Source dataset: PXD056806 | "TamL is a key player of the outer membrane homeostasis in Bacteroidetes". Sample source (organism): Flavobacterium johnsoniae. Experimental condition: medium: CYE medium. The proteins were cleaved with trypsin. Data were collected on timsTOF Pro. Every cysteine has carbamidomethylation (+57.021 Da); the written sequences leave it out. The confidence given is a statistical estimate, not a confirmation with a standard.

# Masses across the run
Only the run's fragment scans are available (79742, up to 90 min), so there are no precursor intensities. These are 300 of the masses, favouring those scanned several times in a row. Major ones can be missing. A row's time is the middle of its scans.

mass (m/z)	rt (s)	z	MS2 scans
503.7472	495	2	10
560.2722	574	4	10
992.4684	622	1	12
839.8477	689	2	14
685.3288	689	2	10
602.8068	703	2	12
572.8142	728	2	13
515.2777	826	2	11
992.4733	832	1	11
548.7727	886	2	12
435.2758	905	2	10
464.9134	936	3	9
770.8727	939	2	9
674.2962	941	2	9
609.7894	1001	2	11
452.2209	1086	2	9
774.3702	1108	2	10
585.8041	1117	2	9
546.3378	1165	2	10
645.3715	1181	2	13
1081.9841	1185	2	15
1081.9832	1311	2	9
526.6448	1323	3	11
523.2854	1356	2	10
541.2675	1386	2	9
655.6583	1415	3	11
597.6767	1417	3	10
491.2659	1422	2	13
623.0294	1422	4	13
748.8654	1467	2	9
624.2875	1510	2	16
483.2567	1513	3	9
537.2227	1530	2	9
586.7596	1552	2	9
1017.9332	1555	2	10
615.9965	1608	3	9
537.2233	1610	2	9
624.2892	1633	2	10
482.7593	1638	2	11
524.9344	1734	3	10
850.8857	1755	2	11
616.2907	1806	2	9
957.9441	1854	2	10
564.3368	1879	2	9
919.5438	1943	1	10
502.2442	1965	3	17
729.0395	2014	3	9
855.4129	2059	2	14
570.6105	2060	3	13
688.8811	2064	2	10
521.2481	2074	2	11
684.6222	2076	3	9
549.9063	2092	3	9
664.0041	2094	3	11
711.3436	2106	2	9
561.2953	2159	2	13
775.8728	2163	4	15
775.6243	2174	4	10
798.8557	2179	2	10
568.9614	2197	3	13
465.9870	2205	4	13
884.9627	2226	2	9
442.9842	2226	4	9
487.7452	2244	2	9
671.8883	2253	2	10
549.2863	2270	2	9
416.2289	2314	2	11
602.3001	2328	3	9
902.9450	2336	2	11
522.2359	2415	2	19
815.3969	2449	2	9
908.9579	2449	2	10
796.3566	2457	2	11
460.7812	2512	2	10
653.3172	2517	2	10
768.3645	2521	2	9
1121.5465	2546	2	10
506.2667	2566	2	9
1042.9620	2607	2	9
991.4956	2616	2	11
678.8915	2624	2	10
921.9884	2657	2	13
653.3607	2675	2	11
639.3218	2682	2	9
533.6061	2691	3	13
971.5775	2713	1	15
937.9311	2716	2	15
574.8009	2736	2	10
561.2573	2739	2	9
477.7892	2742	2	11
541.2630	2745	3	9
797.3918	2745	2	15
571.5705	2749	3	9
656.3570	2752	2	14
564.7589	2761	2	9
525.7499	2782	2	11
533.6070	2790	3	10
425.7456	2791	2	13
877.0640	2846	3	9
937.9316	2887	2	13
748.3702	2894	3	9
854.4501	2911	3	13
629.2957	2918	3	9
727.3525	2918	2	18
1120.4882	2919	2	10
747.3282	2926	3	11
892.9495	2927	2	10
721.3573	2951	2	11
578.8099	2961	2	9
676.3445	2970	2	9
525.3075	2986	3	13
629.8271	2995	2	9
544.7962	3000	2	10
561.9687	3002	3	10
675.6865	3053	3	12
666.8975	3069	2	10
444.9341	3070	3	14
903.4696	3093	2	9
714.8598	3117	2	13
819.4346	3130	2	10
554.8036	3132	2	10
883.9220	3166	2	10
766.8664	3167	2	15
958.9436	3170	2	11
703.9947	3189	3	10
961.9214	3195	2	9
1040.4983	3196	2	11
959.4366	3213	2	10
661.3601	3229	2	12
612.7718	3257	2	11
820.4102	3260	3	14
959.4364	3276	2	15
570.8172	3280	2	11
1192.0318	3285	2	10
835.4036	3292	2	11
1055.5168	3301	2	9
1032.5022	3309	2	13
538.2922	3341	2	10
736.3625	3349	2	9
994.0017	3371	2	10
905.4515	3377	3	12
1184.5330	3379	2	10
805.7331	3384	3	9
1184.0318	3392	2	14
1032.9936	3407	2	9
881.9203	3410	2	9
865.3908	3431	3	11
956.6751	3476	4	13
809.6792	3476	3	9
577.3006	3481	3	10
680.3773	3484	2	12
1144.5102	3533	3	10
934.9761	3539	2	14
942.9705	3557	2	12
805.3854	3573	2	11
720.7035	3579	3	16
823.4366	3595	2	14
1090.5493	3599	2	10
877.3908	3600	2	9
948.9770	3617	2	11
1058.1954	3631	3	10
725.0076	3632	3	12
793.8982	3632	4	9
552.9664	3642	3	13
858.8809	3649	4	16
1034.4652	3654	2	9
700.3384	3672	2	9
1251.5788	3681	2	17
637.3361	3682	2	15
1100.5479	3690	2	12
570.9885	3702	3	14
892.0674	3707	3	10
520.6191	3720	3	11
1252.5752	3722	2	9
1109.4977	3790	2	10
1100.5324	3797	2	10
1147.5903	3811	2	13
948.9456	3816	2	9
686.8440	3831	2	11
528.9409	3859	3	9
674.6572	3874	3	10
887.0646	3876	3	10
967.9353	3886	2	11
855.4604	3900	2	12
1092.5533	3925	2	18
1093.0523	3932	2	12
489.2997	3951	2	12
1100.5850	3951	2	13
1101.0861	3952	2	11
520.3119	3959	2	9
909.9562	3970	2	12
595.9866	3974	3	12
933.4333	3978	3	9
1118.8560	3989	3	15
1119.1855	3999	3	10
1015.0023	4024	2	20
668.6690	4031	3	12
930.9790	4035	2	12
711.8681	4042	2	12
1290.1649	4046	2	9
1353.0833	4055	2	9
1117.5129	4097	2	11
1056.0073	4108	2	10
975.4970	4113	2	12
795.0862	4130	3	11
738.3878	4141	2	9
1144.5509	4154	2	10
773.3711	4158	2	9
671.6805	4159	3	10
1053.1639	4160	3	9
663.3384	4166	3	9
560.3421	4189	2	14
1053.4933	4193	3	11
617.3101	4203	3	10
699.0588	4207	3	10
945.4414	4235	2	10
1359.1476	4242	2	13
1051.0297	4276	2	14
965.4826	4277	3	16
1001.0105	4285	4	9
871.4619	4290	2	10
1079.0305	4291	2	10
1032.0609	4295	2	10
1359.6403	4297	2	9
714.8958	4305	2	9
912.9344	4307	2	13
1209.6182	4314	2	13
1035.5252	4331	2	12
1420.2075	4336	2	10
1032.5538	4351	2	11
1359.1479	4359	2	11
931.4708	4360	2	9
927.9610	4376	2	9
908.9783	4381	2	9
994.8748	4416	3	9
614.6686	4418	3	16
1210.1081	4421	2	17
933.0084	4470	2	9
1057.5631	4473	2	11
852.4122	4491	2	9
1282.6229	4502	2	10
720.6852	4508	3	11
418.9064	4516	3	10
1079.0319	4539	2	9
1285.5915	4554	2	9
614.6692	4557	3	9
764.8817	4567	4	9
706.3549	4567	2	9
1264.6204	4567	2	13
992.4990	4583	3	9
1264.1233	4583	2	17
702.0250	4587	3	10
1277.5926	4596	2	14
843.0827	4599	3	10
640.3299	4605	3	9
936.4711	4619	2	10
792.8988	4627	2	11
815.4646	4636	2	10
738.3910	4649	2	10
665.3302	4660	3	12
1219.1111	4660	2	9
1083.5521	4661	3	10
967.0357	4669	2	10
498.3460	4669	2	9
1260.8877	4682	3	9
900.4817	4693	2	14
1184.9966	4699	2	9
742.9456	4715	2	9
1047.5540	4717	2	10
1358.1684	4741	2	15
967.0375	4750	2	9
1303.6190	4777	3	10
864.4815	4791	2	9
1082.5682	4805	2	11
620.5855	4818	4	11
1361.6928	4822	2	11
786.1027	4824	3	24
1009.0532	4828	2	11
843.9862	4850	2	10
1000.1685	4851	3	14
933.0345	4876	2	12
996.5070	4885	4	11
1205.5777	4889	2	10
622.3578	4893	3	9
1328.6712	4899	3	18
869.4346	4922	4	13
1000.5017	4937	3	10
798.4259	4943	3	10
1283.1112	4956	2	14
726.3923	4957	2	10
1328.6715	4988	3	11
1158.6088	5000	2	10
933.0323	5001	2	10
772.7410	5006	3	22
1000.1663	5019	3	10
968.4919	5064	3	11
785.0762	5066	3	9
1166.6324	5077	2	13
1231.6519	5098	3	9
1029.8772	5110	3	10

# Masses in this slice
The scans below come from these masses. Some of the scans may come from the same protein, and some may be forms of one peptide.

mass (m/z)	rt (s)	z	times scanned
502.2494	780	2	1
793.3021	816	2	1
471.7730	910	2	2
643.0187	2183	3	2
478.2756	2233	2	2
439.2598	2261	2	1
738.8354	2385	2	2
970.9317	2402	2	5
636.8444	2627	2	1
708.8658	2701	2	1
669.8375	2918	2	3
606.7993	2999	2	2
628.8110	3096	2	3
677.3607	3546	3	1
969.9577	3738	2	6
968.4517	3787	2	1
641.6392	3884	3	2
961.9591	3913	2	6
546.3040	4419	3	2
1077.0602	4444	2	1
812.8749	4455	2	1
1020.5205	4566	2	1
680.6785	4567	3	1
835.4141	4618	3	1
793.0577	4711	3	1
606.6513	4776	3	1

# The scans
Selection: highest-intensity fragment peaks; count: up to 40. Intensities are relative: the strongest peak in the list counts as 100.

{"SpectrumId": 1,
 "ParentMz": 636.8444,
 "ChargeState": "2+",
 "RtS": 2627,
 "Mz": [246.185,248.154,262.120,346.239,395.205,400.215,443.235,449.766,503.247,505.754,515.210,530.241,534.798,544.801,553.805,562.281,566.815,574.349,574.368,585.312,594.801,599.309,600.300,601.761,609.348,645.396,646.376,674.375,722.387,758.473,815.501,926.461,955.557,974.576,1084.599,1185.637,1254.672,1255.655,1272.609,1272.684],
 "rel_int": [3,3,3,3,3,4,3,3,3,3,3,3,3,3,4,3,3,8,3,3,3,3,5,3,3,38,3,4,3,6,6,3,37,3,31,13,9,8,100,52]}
Fragment ions: y2 +VK 246.185; y5 +NLT 574.349; y6 +A 645.396; y7 +I 758.473; y8 +G 815.501; y9++ +T(-18.01) 449.766; y10 +G 955.557; y11 +E 1084.599; y12 +T 1185.637; b6 515.210; b10 926.461; precursor 1272.684
Rank 1: STEGT(-18.01)GIANLTVK
Confidence: 0.90
Source protein: YceI-like domain-containing protein (SAMN05444388_101122, A0A1M5FVA0)

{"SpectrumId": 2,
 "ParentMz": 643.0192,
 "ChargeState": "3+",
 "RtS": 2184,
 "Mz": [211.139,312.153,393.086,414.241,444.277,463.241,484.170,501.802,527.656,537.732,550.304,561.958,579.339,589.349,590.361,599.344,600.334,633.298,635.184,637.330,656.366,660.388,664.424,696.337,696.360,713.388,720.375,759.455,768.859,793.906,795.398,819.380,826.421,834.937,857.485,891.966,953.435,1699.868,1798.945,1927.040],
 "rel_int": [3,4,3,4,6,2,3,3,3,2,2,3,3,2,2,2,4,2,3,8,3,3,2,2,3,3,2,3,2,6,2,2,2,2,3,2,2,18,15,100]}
Fragment ions: y5 589.349; y6 +A 660.388; y7 +V 759.455; y8++ +K 444.277; y9++ +D 501.802; y14++ 793.906; y15 +I 1699.868; y16 +V 1798.945; b5 599.344; b6 +N 713.388; b8++ +PD 463.241; y10-H2O++ 550.304; y13-H2O++ 720.375; b6-NH3 696.360; precursor-NH3+++ 637.330; precursor 1927.040
Rank 1: KVIEENPDDKVAVTELK
Confidence: 0.99
Source protein: ATP-binding protein (Fjoh_3012, A5FFI7)

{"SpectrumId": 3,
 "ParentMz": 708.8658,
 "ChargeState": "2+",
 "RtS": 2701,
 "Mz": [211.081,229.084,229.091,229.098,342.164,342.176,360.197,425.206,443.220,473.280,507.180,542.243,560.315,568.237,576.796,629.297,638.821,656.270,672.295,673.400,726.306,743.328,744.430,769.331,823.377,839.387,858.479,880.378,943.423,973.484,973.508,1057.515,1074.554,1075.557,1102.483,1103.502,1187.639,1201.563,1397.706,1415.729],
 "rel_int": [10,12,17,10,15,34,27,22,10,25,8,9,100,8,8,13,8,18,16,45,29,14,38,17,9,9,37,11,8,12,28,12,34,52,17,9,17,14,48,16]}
Fragment ions: none made
Rank 1: not identified
A peptide near this m/z would explain some peaks: NNLTDNAISIGQR, charge 2, m/z 708.37; its peaks: b3 342.176; y3 360.197; y4 473.280; y5 560.315; b6 672.295; y6 673.400; b7 743.328; y8 858.479; y9 973.508; y10 1074.554; y11 1187.639

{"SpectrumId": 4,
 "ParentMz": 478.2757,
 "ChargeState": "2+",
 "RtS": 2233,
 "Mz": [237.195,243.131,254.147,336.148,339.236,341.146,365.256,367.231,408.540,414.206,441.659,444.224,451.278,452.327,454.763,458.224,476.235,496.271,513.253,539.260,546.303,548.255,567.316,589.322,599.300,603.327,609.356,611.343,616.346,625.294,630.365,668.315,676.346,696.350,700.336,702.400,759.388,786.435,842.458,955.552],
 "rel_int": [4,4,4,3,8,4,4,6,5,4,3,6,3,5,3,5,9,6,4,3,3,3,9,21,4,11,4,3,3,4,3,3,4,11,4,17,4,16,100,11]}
Fragment ions: y4 476.235; y5 +L 589.322; y6 +I 702.400; y8 +GT(-18.01) 842.458; b3 +IGT(-18.01) 254.147; b4 +I 367.231; b6 +LE 609.356; y4-H2O 458.224; a4 339.236; internal LE 243.131
Rank 1: IGT(-18.01)ILEAEK
Confidence: 0.90
Source protein: Methionine--tRNA ligase (metG, A5FLM7)

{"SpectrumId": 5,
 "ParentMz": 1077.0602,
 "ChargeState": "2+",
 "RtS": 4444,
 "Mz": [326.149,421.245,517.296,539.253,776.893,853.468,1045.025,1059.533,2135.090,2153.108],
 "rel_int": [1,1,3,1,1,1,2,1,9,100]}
Fragment ions: y5 517.296; b8-H2O 853.468; precursor 2153.108
Rank 1: ELTITEIANEIGHSQPSVSK
Confidence: 0.60
Alternatives: another sequence or form, 0.40
Source protein: Transcriptional regulator, MarR family with acetyltransferase activity (SAMN05444388_10775, A0A1M5QMD6), if the peptide is right

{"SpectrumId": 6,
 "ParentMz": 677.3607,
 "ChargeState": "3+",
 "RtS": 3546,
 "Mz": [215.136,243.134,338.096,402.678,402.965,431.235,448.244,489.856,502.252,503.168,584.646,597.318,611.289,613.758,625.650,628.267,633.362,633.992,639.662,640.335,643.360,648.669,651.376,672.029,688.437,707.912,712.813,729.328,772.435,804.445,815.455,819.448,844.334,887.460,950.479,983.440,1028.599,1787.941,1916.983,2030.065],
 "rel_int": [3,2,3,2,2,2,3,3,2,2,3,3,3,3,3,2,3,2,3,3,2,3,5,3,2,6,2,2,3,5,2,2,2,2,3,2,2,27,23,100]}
Fragment ions: y4 448.244; y7 +DKL 804.445; y11++ 651.376; y12++ +I 707.912; y13++ +E 772.435; y15 +DE 1787.941; y16 +E 1916.983; y16+++ 639.662; b2 +IE 243.134; b6 729.328; y16-NH3++ 950.479; a2 215.136; precursor 2030.065
Rank 1: IEDEEIQKQIDKLEATK
Confidence: 0.90
Source protein: Methionine--tRNA ligase (metG, A5FLM7)

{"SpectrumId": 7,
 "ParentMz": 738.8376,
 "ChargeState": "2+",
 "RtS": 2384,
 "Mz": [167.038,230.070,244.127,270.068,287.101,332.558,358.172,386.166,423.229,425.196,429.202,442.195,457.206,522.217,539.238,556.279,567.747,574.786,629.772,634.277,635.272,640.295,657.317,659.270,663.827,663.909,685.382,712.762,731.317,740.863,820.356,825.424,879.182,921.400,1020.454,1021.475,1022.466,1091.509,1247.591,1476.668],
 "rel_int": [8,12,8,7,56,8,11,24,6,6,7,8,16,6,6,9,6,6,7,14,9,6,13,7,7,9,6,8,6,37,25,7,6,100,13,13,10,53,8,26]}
Fragment ions: y5 634.277; y6 +W 820.356; y7 +T 921.400; y8 +V 1020.454; y9 +A 1091.509; y11 +GV 1247.591; b3 +NDG 287.101; b4 +V 386.166; b5 +A 457.206; b6 +V 556.279; b7 +T 657.317; b3-NH3 270.068; b6-NH3 539.238; b7-NH3 640.295; a4 358.172; precursor 1476.668
Rank 1: NDGVAVTWNCNAR
Confidence: 0.99
Source protein: DNA-binding transcriptional regulator, LysR family (SAMN05444388_10954, A0A1M5RXY0)

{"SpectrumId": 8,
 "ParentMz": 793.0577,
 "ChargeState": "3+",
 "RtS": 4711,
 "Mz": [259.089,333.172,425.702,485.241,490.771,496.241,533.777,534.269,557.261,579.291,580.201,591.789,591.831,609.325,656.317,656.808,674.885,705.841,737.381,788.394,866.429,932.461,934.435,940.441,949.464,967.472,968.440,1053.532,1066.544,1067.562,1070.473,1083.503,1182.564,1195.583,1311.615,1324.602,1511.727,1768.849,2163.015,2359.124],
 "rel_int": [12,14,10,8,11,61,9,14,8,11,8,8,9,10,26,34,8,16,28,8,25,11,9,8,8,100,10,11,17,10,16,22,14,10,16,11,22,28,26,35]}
Fragment ions: y3 +DAK 333.172; y4 +Y 496.241; y5 +L 609.325; y6 +Q 737.381; y7 +E 866.429; y8 +T 967.472; y9 +V 1066.544; y9++ 533.777; y10 +E 1195.583; y18 2163.015; b8 940.441; b9 +I 1053.532; b10 +E 1182.564; b10++ 591.789; b11 +E 1311.615; b11++ 656.317; b12++ +V 705.841; b13 +T 1511.727; b15 +EQ 1768.849; y8-H2O 949.464; b16-H2O++ 932.461
Rank 1: TLYDKGDFIEEVTEQLYDAK
Confidence: 0.99
Source protein: Methionine--tRNA ligase (metG, A5FLM7)

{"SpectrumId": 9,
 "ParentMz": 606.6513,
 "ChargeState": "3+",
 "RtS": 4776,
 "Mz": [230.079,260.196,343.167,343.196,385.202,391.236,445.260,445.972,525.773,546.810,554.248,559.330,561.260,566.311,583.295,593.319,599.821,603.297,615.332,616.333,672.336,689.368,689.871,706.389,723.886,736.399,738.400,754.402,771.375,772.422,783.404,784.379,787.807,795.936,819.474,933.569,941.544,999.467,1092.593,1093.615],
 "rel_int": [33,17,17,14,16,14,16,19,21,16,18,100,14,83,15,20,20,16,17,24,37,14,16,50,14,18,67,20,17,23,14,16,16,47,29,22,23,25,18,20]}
Fragment ions: y2 +LK 260.196; y3 +M 391.236; y5 +PA 559.330; y6 +F 706.389; y7 +I 819.474; y9 +CI 1092.593; y9++ 546.810; y10++ +H 615.332; y12++ +VF 738.400; b2 +DN 230.079; b3 +I 343.167; b8 999.467; y6-NH3 689.368; b13-NH3++ 771.375
Rank 1: DNIVFHCIIFPAMLK
Confidence: 0.99
Source protein: Methionine--tRNA ligase (metG, A5FLM7)

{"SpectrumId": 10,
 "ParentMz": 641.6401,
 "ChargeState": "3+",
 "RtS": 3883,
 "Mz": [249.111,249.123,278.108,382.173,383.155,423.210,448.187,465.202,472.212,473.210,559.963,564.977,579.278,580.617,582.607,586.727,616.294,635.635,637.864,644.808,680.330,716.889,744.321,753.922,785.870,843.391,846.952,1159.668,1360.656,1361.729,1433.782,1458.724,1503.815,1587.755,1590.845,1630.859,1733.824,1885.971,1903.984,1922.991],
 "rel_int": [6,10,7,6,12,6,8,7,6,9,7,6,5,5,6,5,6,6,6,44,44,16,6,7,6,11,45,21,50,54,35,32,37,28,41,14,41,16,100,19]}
Fragment ions: y6 843.391; y10++ 616.294; y11++ +G 644.808; y12++ +A 680.330; y13 +V 1458.724; y14 +E 1587.755; b4 465.202; y14-NH3++ 785.870; precursor-H2O+++ 635.635
Rank 1: STFEVAGTSTVHDWVMR
Confidence: 0.90
Source protein: YceI-like domain-containing protein (SAMN05444388_101122, A0A1M5FVA0)
Probable second peptide in the scan: QTTSAASDVFMARPILGR, charge 3, m/z 641.00; its peaks: y10 1159.668; y12 1361.729; y14 1503.815; y15 1590.845

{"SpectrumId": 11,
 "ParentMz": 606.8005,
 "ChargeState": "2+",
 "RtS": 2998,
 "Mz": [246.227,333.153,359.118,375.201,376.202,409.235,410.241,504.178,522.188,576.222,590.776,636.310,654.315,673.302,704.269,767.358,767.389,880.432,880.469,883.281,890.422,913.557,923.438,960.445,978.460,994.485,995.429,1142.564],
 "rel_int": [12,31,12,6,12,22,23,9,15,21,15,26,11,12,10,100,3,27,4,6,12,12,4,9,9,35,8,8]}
Fragment ions: y6 767.358; y7 +I 880.432; y8 +N 994.485; b3 +AFN 333.153; internal NED 359.118; internal FNI 375.201
Rank 1: AFNINEDYVK
Confidence: 0.90
Source protein: ATP-binding protein (Fjoh_3012, A5FFI7)

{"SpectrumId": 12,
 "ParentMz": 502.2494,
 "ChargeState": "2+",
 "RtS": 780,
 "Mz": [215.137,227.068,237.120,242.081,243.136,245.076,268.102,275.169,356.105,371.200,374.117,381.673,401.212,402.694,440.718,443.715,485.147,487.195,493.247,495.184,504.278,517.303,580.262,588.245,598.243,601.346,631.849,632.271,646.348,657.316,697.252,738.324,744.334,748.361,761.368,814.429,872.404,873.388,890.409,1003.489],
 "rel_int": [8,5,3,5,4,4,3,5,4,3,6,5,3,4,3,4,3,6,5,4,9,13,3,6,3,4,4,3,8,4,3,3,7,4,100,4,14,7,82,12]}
Against scan 6, the neutral mass is about 1026.58 Da lighter. Shared peaks include scan 6's b2. Moved by the same mass: scan 6's y15 to 761.368 (y6 here), y16 to 890.409 (y7 here).
Fragment ions: y2 +QK 275.169; y4 +EI 517.303; y5 +E 646.348; y6 +D 761.368; y7 +E 890.409; b2 +IE 243.136; b4 +DE 487.195; y6-NH3 744.334; y7-H2O 872.404; y7-NH3 873.388; b5-H2O 598.243; a2 215.137; precursor-H2O++ 493.247; precursor 1003.489; internal ED-H2O 227.068; internal ED 245.076; internal EDE 374.117
Rank 1: IEDEEIQK
Confidence: 0.99
Source protein: Methionine--tRNA ligase (metG, A5FLM7)

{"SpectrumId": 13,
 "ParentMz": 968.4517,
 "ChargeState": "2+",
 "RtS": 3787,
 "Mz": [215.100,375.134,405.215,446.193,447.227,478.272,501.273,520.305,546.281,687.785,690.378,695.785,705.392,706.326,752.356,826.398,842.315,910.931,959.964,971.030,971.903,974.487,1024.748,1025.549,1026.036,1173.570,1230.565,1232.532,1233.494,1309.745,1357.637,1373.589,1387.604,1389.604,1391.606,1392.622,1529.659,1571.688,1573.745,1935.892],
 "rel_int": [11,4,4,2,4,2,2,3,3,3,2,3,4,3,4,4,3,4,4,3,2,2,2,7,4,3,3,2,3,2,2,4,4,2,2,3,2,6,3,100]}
Fragment ions: y4 478.272; y7 +GVA 705.392; y11 1173.570; y12 +G 1230.565; y14++ +IC 752.356; y17++ +VAF 910.931; b2 +DV 215.100; b6 706.326; b13 1387.604; b15 +AI 1571.688; y13-NH3 1373.589; precursor 1935.892
Rank 1: DVAFICGSDEHGVAISMK
Confidence: 0.99
Source protein: Methionine--tRNA ligase (metG, A5FLM7)

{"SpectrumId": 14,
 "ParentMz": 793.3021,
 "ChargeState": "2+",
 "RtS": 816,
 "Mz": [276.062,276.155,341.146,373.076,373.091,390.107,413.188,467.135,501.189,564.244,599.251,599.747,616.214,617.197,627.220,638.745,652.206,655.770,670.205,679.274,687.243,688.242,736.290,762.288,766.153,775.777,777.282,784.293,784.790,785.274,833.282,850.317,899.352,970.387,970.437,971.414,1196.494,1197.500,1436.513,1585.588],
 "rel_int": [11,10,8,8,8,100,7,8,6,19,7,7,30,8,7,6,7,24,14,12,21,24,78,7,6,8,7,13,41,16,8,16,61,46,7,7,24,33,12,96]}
Fragment ions: y2 +EK 276.155; y4 +QC 564.244; y5 +D 679.274; y6 +G 736.290; y7 +Y 899.352; y8 +A 970.387; y10 +PE 1196.494; y11++ +N 655.770; b2 +CD 276.062; b3 +N 390.107; b5 +PE 616.214; b6 +A 687.243; b7 +Y 850.317; b3-NH3 373.076; b6-NH3 670.205; b7-NH3 833.282; precursor-H2O++ 784.293; precursor-NH3++ 784.790; precursor 1585.588; internal NPE 341.146; y10 isotope 1197.500
Rank 1: CDNPEAYGDQCEK
Confidence: 0.99
Source protein: Methionine--tRNA ligase (metG, A5FLM7)

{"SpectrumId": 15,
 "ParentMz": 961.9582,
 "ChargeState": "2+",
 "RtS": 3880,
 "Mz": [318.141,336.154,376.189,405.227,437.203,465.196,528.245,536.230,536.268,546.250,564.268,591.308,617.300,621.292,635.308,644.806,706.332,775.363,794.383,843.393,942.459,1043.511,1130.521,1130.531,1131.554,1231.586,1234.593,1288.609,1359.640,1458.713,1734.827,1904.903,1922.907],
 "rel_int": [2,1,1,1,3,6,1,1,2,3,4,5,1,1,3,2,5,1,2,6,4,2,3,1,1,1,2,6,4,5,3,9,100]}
Same neutral mass as scan 10, in a different charge state and at about the same time. Recurring here: scan 10's b4, y6, y11++ and y13.
Fragment ions: y3 +VMR 405.227; y4 +W 591.308; y5 +D 706.332; y6 +H 843.393; y7 +V 942.459; y8 +T 1043.511; y9 +S 1130.531; y10 +T 1231.586; y11 +G 1288.609; y11++ 644.806; y12 +A 1359.640; y13 +V 1458.713; y14++ +E 794.383; y15 +F 1734.827; b3 +STF 336.154; b4 +E 465.196; b5 +V 564.268; b6 +A 635.308; b3-H2O 318.141; b5-H2O 546.250; b6-H2O 617.300; b8-H2O 775.363; a4 437.203; a5 536.268; precursor 1922.907; internal FEV 376.189
Rank 1: STFEVAGTSTVHDWVMR
Confidence: 0.99
Source protein: YceI-like domain-containing protein (SAMN05444388_101122, A0A1M5FVA0)

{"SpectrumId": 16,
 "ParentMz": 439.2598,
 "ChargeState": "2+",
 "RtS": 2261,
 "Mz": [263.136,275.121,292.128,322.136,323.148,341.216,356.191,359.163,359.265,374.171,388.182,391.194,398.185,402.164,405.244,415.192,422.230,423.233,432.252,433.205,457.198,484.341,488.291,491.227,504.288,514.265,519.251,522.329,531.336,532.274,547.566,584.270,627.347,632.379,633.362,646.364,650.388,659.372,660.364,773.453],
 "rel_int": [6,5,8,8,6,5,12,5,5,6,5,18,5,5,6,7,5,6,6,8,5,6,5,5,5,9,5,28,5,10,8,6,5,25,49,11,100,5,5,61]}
Fragment ions: y3 +VLK 359.265; y4 +Y 522.329; y5 +Q 650.388; b3 +NIQ 356.191; b4 +Y 519.251; y5-NH3 633.362; internal YV 263.136; internal QY 292.128; internal QYV 391.194
Rank 1: NIQYVLK
Confidence: 0.85
Alternatives: another sequence or form, 0.15
Source protein: YceI-like domain-containing protein (SAMN05444388_101122, A0A1M5FVA0)

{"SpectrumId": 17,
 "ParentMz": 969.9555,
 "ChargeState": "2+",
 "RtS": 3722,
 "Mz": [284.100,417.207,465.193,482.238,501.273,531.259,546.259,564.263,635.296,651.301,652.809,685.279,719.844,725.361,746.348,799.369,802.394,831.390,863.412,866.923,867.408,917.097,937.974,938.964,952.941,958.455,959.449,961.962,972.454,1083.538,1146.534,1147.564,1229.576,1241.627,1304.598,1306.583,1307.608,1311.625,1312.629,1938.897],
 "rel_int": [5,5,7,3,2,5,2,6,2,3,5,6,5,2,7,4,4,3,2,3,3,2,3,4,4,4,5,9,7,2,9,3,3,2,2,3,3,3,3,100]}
Relative to scan 15, this peptide measures about 15.99 Da heavier. Shared peaks include scan 15's b4, b5 and b6. Moved by the same mass, divided by the ion's charge: scan 15's y7 to 958.455, y9 to 1146.534, y11 to 1304.598, y11++ to 652.809, y14++ to 802.394.
Fragment ions: y7 958.455; y9 +ST 1146.534; y11 +GT 1304.598; y11++ 652.809; y14++ +EVA 802.394; b4 465.193; b5 +V 564.263; b6 +A 635.296; y10-H2O 1229.576; y15-H2O++ 866.923; y15-NH3++ 867.408; b5-H2O 546.259; precursor 1938.897
Rank 1: STFEVAGTSTVHDWVM(+15.99)R
Confidence: 0.90
Source protein: YceI-like domain-containing protein (SAMN05444388_101122, A0A1M5FVA0)

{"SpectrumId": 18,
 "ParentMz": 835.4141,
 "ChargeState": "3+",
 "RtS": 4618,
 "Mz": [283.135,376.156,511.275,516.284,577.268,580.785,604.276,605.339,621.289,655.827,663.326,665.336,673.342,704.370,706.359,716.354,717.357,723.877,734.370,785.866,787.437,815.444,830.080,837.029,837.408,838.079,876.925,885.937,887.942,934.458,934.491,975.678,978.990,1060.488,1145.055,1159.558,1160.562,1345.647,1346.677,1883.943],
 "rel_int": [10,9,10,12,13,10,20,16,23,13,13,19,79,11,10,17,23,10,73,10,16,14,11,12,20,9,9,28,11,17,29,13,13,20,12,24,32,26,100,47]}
Fragment ions: y7 787.437; y8 +F 934.491; y12++ 673.342; y15++ +DNV 837.408; y16++ +P 885.937; y17 +L 1883.943; b6 621.289; b7 +L 734.370; b10 +PDN 1060.488; b11 +V 1159.558; y10-NH3 1160.562; y10-NH3++ 580.785; y16-H2O++ 876.925; b7-H2O 716.354
Rank 1: AEGSYILPDNVPANEFLNLEGNK
Confidence: 0.90
Source protein: Methionine--tRNA ligase (metG, A5FLM7)

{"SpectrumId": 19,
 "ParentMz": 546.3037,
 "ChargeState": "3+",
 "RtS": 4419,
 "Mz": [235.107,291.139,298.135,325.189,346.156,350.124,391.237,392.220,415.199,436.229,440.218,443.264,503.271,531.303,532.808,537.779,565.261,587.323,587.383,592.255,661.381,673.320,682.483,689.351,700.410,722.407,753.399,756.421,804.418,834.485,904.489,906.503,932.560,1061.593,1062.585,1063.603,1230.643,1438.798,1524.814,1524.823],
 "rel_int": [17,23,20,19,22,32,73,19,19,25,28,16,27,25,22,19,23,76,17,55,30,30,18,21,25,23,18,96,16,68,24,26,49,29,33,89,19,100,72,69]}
Fragment ions: y3 +PFK 391.237; y8 932.560; y9 +E 1061.593; y9++ 531.303; y11++ +FI 661.381; b7 804.418; y13-H2O++ 753.399; b3-H2O 298.135
Rank 1: ISDFIEVLSNKPFK
Confidence: 0.90
Source protein: ATP-binding protein (Fjoh_3012, A5FFI7)

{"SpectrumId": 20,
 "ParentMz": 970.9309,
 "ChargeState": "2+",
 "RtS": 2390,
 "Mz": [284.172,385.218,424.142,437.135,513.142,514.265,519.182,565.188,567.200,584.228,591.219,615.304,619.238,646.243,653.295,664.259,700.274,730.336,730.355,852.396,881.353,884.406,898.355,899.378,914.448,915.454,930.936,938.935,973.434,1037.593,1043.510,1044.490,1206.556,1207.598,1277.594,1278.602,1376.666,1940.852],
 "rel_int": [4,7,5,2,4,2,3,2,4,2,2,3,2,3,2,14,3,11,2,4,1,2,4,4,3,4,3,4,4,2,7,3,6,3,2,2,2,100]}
Fragment ions: y2 +HK 284.172; y3 +T 385.218; y4 +E 514.265; y5 +T 615.304; y6 +D 730.336; y8 +AL 914.448; y9 +E 1043.510; y10 +Y 1206.556; y11 +A 1277.594; y12 +V 1376.666; b4 437.135; b5 +Q 565.188; b6 +V 664.259; b8 +AY 898.355; b6-H2O 646.243; precursor-CH4SO++ 938.935; precursor 1940.852; y8 isotope 915.454; y11 isotope 1278.602
Rank 1: SSM(+15.99)DQVAYEALDTETHK
Confidence: 0.99
Source protein: YceI-like domain-containing protein (SAMN05444388_101122, A0A1M5FVA0)

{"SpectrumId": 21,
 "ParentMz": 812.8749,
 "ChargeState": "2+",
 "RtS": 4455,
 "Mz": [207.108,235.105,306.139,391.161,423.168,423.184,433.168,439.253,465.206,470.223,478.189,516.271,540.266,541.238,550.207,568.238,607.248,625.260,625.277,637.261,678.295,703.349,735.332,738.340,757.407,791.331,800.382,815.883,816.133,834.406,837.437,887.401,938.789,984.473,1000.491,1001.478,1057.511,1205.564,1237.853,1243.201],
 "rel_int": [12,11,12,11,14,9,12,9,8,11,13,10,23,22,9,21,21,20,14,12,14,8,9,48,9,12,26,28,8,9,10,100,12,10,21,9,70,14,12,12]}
Fragment ions: y6 800.382; y7 +S 887.401; y8 +I 1000.491; y9 +G 1057.511; b2 +SF 235.105; b3 +A 306.139; b5 +DF 568.238; b6 +G 625.260; b7 +I 738.340; b6-H2O 607.248; internal ADFG 391.161
Rank 1: SFADFGISFNNYSR
Confidence: 0.90
Source protein: Methionine--tRNA ligase (metG, A5FLM7)

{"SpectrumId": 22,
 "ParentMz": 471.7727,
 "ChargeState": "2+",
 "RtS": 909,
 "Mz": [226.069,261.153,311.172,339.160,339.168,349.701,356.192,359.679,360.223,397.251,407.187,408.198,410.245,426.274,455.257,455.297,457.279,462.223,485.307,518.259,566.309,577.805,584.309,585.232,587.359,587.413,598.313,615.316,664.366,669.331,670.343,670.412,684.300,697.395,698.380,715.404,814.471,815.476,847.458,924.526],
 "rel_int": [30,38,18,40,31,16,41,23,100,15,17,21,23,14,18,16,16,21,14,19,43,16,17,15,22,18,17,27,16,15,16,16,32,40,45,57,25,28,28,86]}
Fragment ions: y2 +NK 261.153; y3 +V 360.223; y5 +LN 587.359; y6 +Q 715.404; b3 +INQ 356.192; y6-NH3 698.380; y6-NH3++ 349.701; b3-NH3 339.168; b6-H2O 664.366; internal QLNV 455.257
Rank 1: INQLNVNK
Confidence: 0.98
Source protein: VWA domain-containing protein (SAMN05444388_11098, A0A1M5SR50)

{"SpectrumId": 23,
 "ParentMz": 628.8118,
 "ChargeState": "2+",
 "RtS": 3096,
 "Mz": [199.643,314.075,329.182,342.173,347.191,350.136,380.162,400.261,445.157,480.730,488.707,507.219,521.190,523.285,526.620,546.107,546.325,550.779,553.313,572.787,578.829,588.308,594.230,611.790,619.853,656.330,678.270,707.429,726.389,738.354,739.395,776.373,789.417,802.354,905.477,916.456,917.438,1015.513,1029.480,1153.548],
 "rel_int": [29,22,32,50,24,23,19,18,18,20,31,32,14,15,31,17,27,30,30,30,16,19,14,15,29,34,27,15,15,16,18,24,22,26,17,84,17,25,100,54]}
Fragment ions: y3 +AEK 347.191; y6 +EYY 802.354; y8 +NL 1029.480; b3 +NIN 342.173; y3-H2O 329.182
Rank 1: NINLEYYAEK
Confidence: 0.90
Source protein: AAA ATPase, central domain protein (Fjoh_2640, A5FGK6)

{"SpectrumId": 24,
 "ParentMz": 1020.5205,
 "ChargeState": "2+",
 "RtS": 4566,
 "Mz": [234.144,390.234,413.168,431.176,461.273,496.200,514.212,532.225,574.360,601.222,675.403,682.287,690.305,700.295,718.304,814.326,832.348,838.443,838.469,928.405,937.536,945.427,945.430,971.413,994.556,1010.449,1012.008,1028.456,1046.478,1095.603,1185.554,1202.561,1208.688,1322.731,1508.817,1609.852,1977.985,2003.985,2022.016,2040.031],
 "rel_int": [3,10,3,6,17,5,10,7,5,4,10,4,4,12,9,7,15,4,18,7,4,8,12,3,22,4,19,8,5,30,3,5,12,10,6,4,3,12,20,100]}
Fragment ions: y2 +SK 234.144; y4 +GV 390.234; y5 +A 461.273; y6 +I 574.360; y7 +T 675.403; y8 +Y 838.469; y9 +V 937.536; y10 +G 994.556; y11 +T 1095.603; y12 +L 1208.688; y13 +N 1322.731; y14 +W 1508.817; y15 +T 1609.852; b4 431.176; b5 +T 532.225; b6 +W 718.304; b7 +N 832.348; b8 +L 945.430; b9 +T 1046.478; b11 +GV 1202.561; b4-H2O 413.168; b5-H2O 514.212; b6-H2O 700.295; b7-H2O 814.326; b8-NH3 928.405; b9-H2O 1028.456; b11-NH3 1185.554; a6 690.305; precursor-NH3++ 1012.008; precursor 2040.031
Rank 1: VDDTTWNLTGVYTIAGVSK
Confidence: 0.99
Source protein: YceI-like domain-containing protein (SAMN05444388_101122, A0A1M5FVA0)

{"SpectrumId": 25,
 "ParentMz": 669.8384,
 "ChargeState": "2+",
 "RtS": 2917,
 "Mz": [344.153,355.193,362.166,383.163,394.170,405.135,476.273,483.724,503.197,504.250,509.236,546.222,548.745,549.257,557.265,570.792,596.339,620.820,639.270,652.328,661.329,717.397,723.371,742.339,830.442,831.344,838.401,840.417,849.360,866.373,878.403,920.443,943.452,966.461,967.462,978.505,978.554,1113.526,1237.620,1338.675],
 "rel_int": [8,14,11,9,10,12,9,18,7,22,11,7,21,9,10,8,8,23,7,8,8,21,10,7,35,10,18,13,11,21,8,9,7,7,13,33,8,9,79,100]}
Fragment ions: y7 830.442; y9++ +YF 570.792; y10 +P 1237.620; b3 +TPY 362.166; b4 +F 509.236; b7 +NNE 866.373; precursor-NH3++ 661.329; precursor 1338.675
Rank 1: TPYFNNELVNK
Confidence: 0.99
Source protein: ATP-binding protein (Fjoh_3012, A5FFI7)

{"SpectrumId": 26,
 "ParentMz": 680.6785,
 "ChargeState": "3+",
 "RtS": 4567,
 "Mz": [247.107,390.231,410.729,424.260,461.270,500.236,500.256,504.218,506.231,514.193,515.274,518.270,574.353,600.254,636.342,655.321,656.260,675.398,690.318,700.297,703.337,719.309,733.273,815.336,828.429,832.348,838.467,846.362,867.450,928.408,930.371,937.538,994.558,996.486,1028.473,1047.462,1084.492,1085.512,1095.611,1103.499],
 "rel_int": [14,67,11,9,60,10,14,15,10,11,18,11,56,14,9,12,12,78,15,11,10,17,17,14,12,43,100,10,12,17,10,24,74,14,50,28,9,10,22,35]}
Same neutral mass as scan 24, at another charge and at about the same time. The peaks in common include that scan's y4, y5, y6, y7, y8, y9, y10 and y11.
Fragment ions: y4 390.231; y5 +A 461.270; y6 +I 574.353; y7 +T 675.398; y8 +Y 838.467; y9 +V 937.538; y10 +G 994.558; y11 +T 1095.611; b7 832.348; b10 +LTG 1103.499; y8-H2O++ 410.729; b6-H2O 700.297; b7-NH3 815.336; b8-NH3 928.408; b9-H2O 1028.473
Rank 1: VDDTTWNLTGVYTIAGVSK
Confidence: 0.99
Source protein: YceI-like domain-containing protein (SAMN05444388_101122, A0A1M5FVA0)

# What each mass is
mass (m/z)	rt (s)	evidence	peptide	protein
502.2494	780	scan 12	IEDEEIQK	metG
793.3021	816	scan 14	CDNPEAYGDQCEK	metG
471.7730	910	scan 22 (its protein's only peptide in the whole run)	INQLNVNK	VWA domain-containing protein (A0A1M5SR50) (rests on one peptide)
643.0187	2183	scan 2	KVIEENPDDKVAVTELK	ATP-binding protein (A5FFI7)
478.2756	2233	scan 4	IGT(-18.01)ILEAEK	metG
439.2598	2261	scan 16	NIQYVLK	YceI-like domain-containing protein (A0A1M5FVA0)
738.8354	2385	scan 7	NDGVAVTWNCNAR	DNA-binding transcriptional regulator, LysR family (A0A1M5RXY0)
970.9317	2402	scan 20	SSM(+15.99)DQVAYEALDTETHK	YceI-like domain-containing protein (A0A1M5FVA0)
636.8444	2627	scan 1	STEGT(-18.01)GIANLTVK	YceI-like domain-containing protein (A0A1M5FVA0)
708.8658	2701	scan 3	unlabelled	-
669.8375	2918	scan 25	TPYFNNELVNK	ATP-binding protein (A5FFI7)
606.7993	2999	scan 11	AFNINEDYVK	ATP-binding protein (A5FFI7)
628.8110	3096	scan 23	NINLEYYAEK	AAA ATPase, central domain protein (A5FGK6)
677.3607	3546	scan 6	IEDEEIQKQIDKLEATK	metG
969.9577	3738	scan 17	STFEVAGTSTVHDWVM(+15.99)R	YceI-like domain-containing protein (A0A1M5FVA0)
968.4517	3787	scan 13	DVAFICGSDEHGVAISMK	metG
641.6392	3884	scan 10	STFEVAGTSTVHDWVMR	YceI-like domain-containing protein (A0A1M5FVA0)
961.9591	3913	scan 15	STFEVAGTSTVHDWVMR	YceI-like domain-containing protein (A0A1M5FVA0)
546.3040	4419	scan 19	ISDFIEVLSNKPFK	ATP-binding protein (A5FFI7)
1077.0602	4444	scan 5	ELTITEIANEIGHSQPSVSK (uncertain)	Transcriptional regulator, MarR family with acetyltransferase activity (A0A1M5QMD6), if the peptide is right
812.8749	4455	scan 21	SFADFGISFNNYSR	metG
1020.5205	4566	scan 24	VDDTTWNLTGVYTIAGVSK	YceI-like domain-containing protein (A0A1M5FVA0)
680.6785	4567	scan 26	VDDTTWNLTGVYTIAGVSK	YceI-like domain-containing protein (A0A1M5FVA0)
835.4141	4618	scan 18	AEGSYILPDNVPANEFLNLEGNK	metG
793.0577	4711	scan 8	TLYDKGDFIEEVTEQLYDAK	metG
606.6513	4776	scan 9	DNIVFHCIIFPAMLK	metG

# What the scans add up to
- Scans 1, 10, 15, 16, 17, 20, 24 and 26: 5 peptides of YceI-like domain-containing protein (SAMN05444388_101122, A0A1M5FVA0). These scans cover residues 33-62, 86-109 and 114-132 of its 187 residues.
- Scans 2, 11, 19 and 25: 4 peptides of ATP-binding protein (Fjoh_3012, A5FFI7). These scans cover residues 250-259, 545-561, 618-628 and 718-731 of its 1071 residues.
- Scans 4, 6, 8, 9, 12, 13, 14, 18 and 21: 9 peptides of Methionine--tRNA ligase (metG, A5FLM7). These scans cover residues 46-63, 85-98, 114-133, 150-162, 299-336, 573-589 and 618-626 of its 711 residues.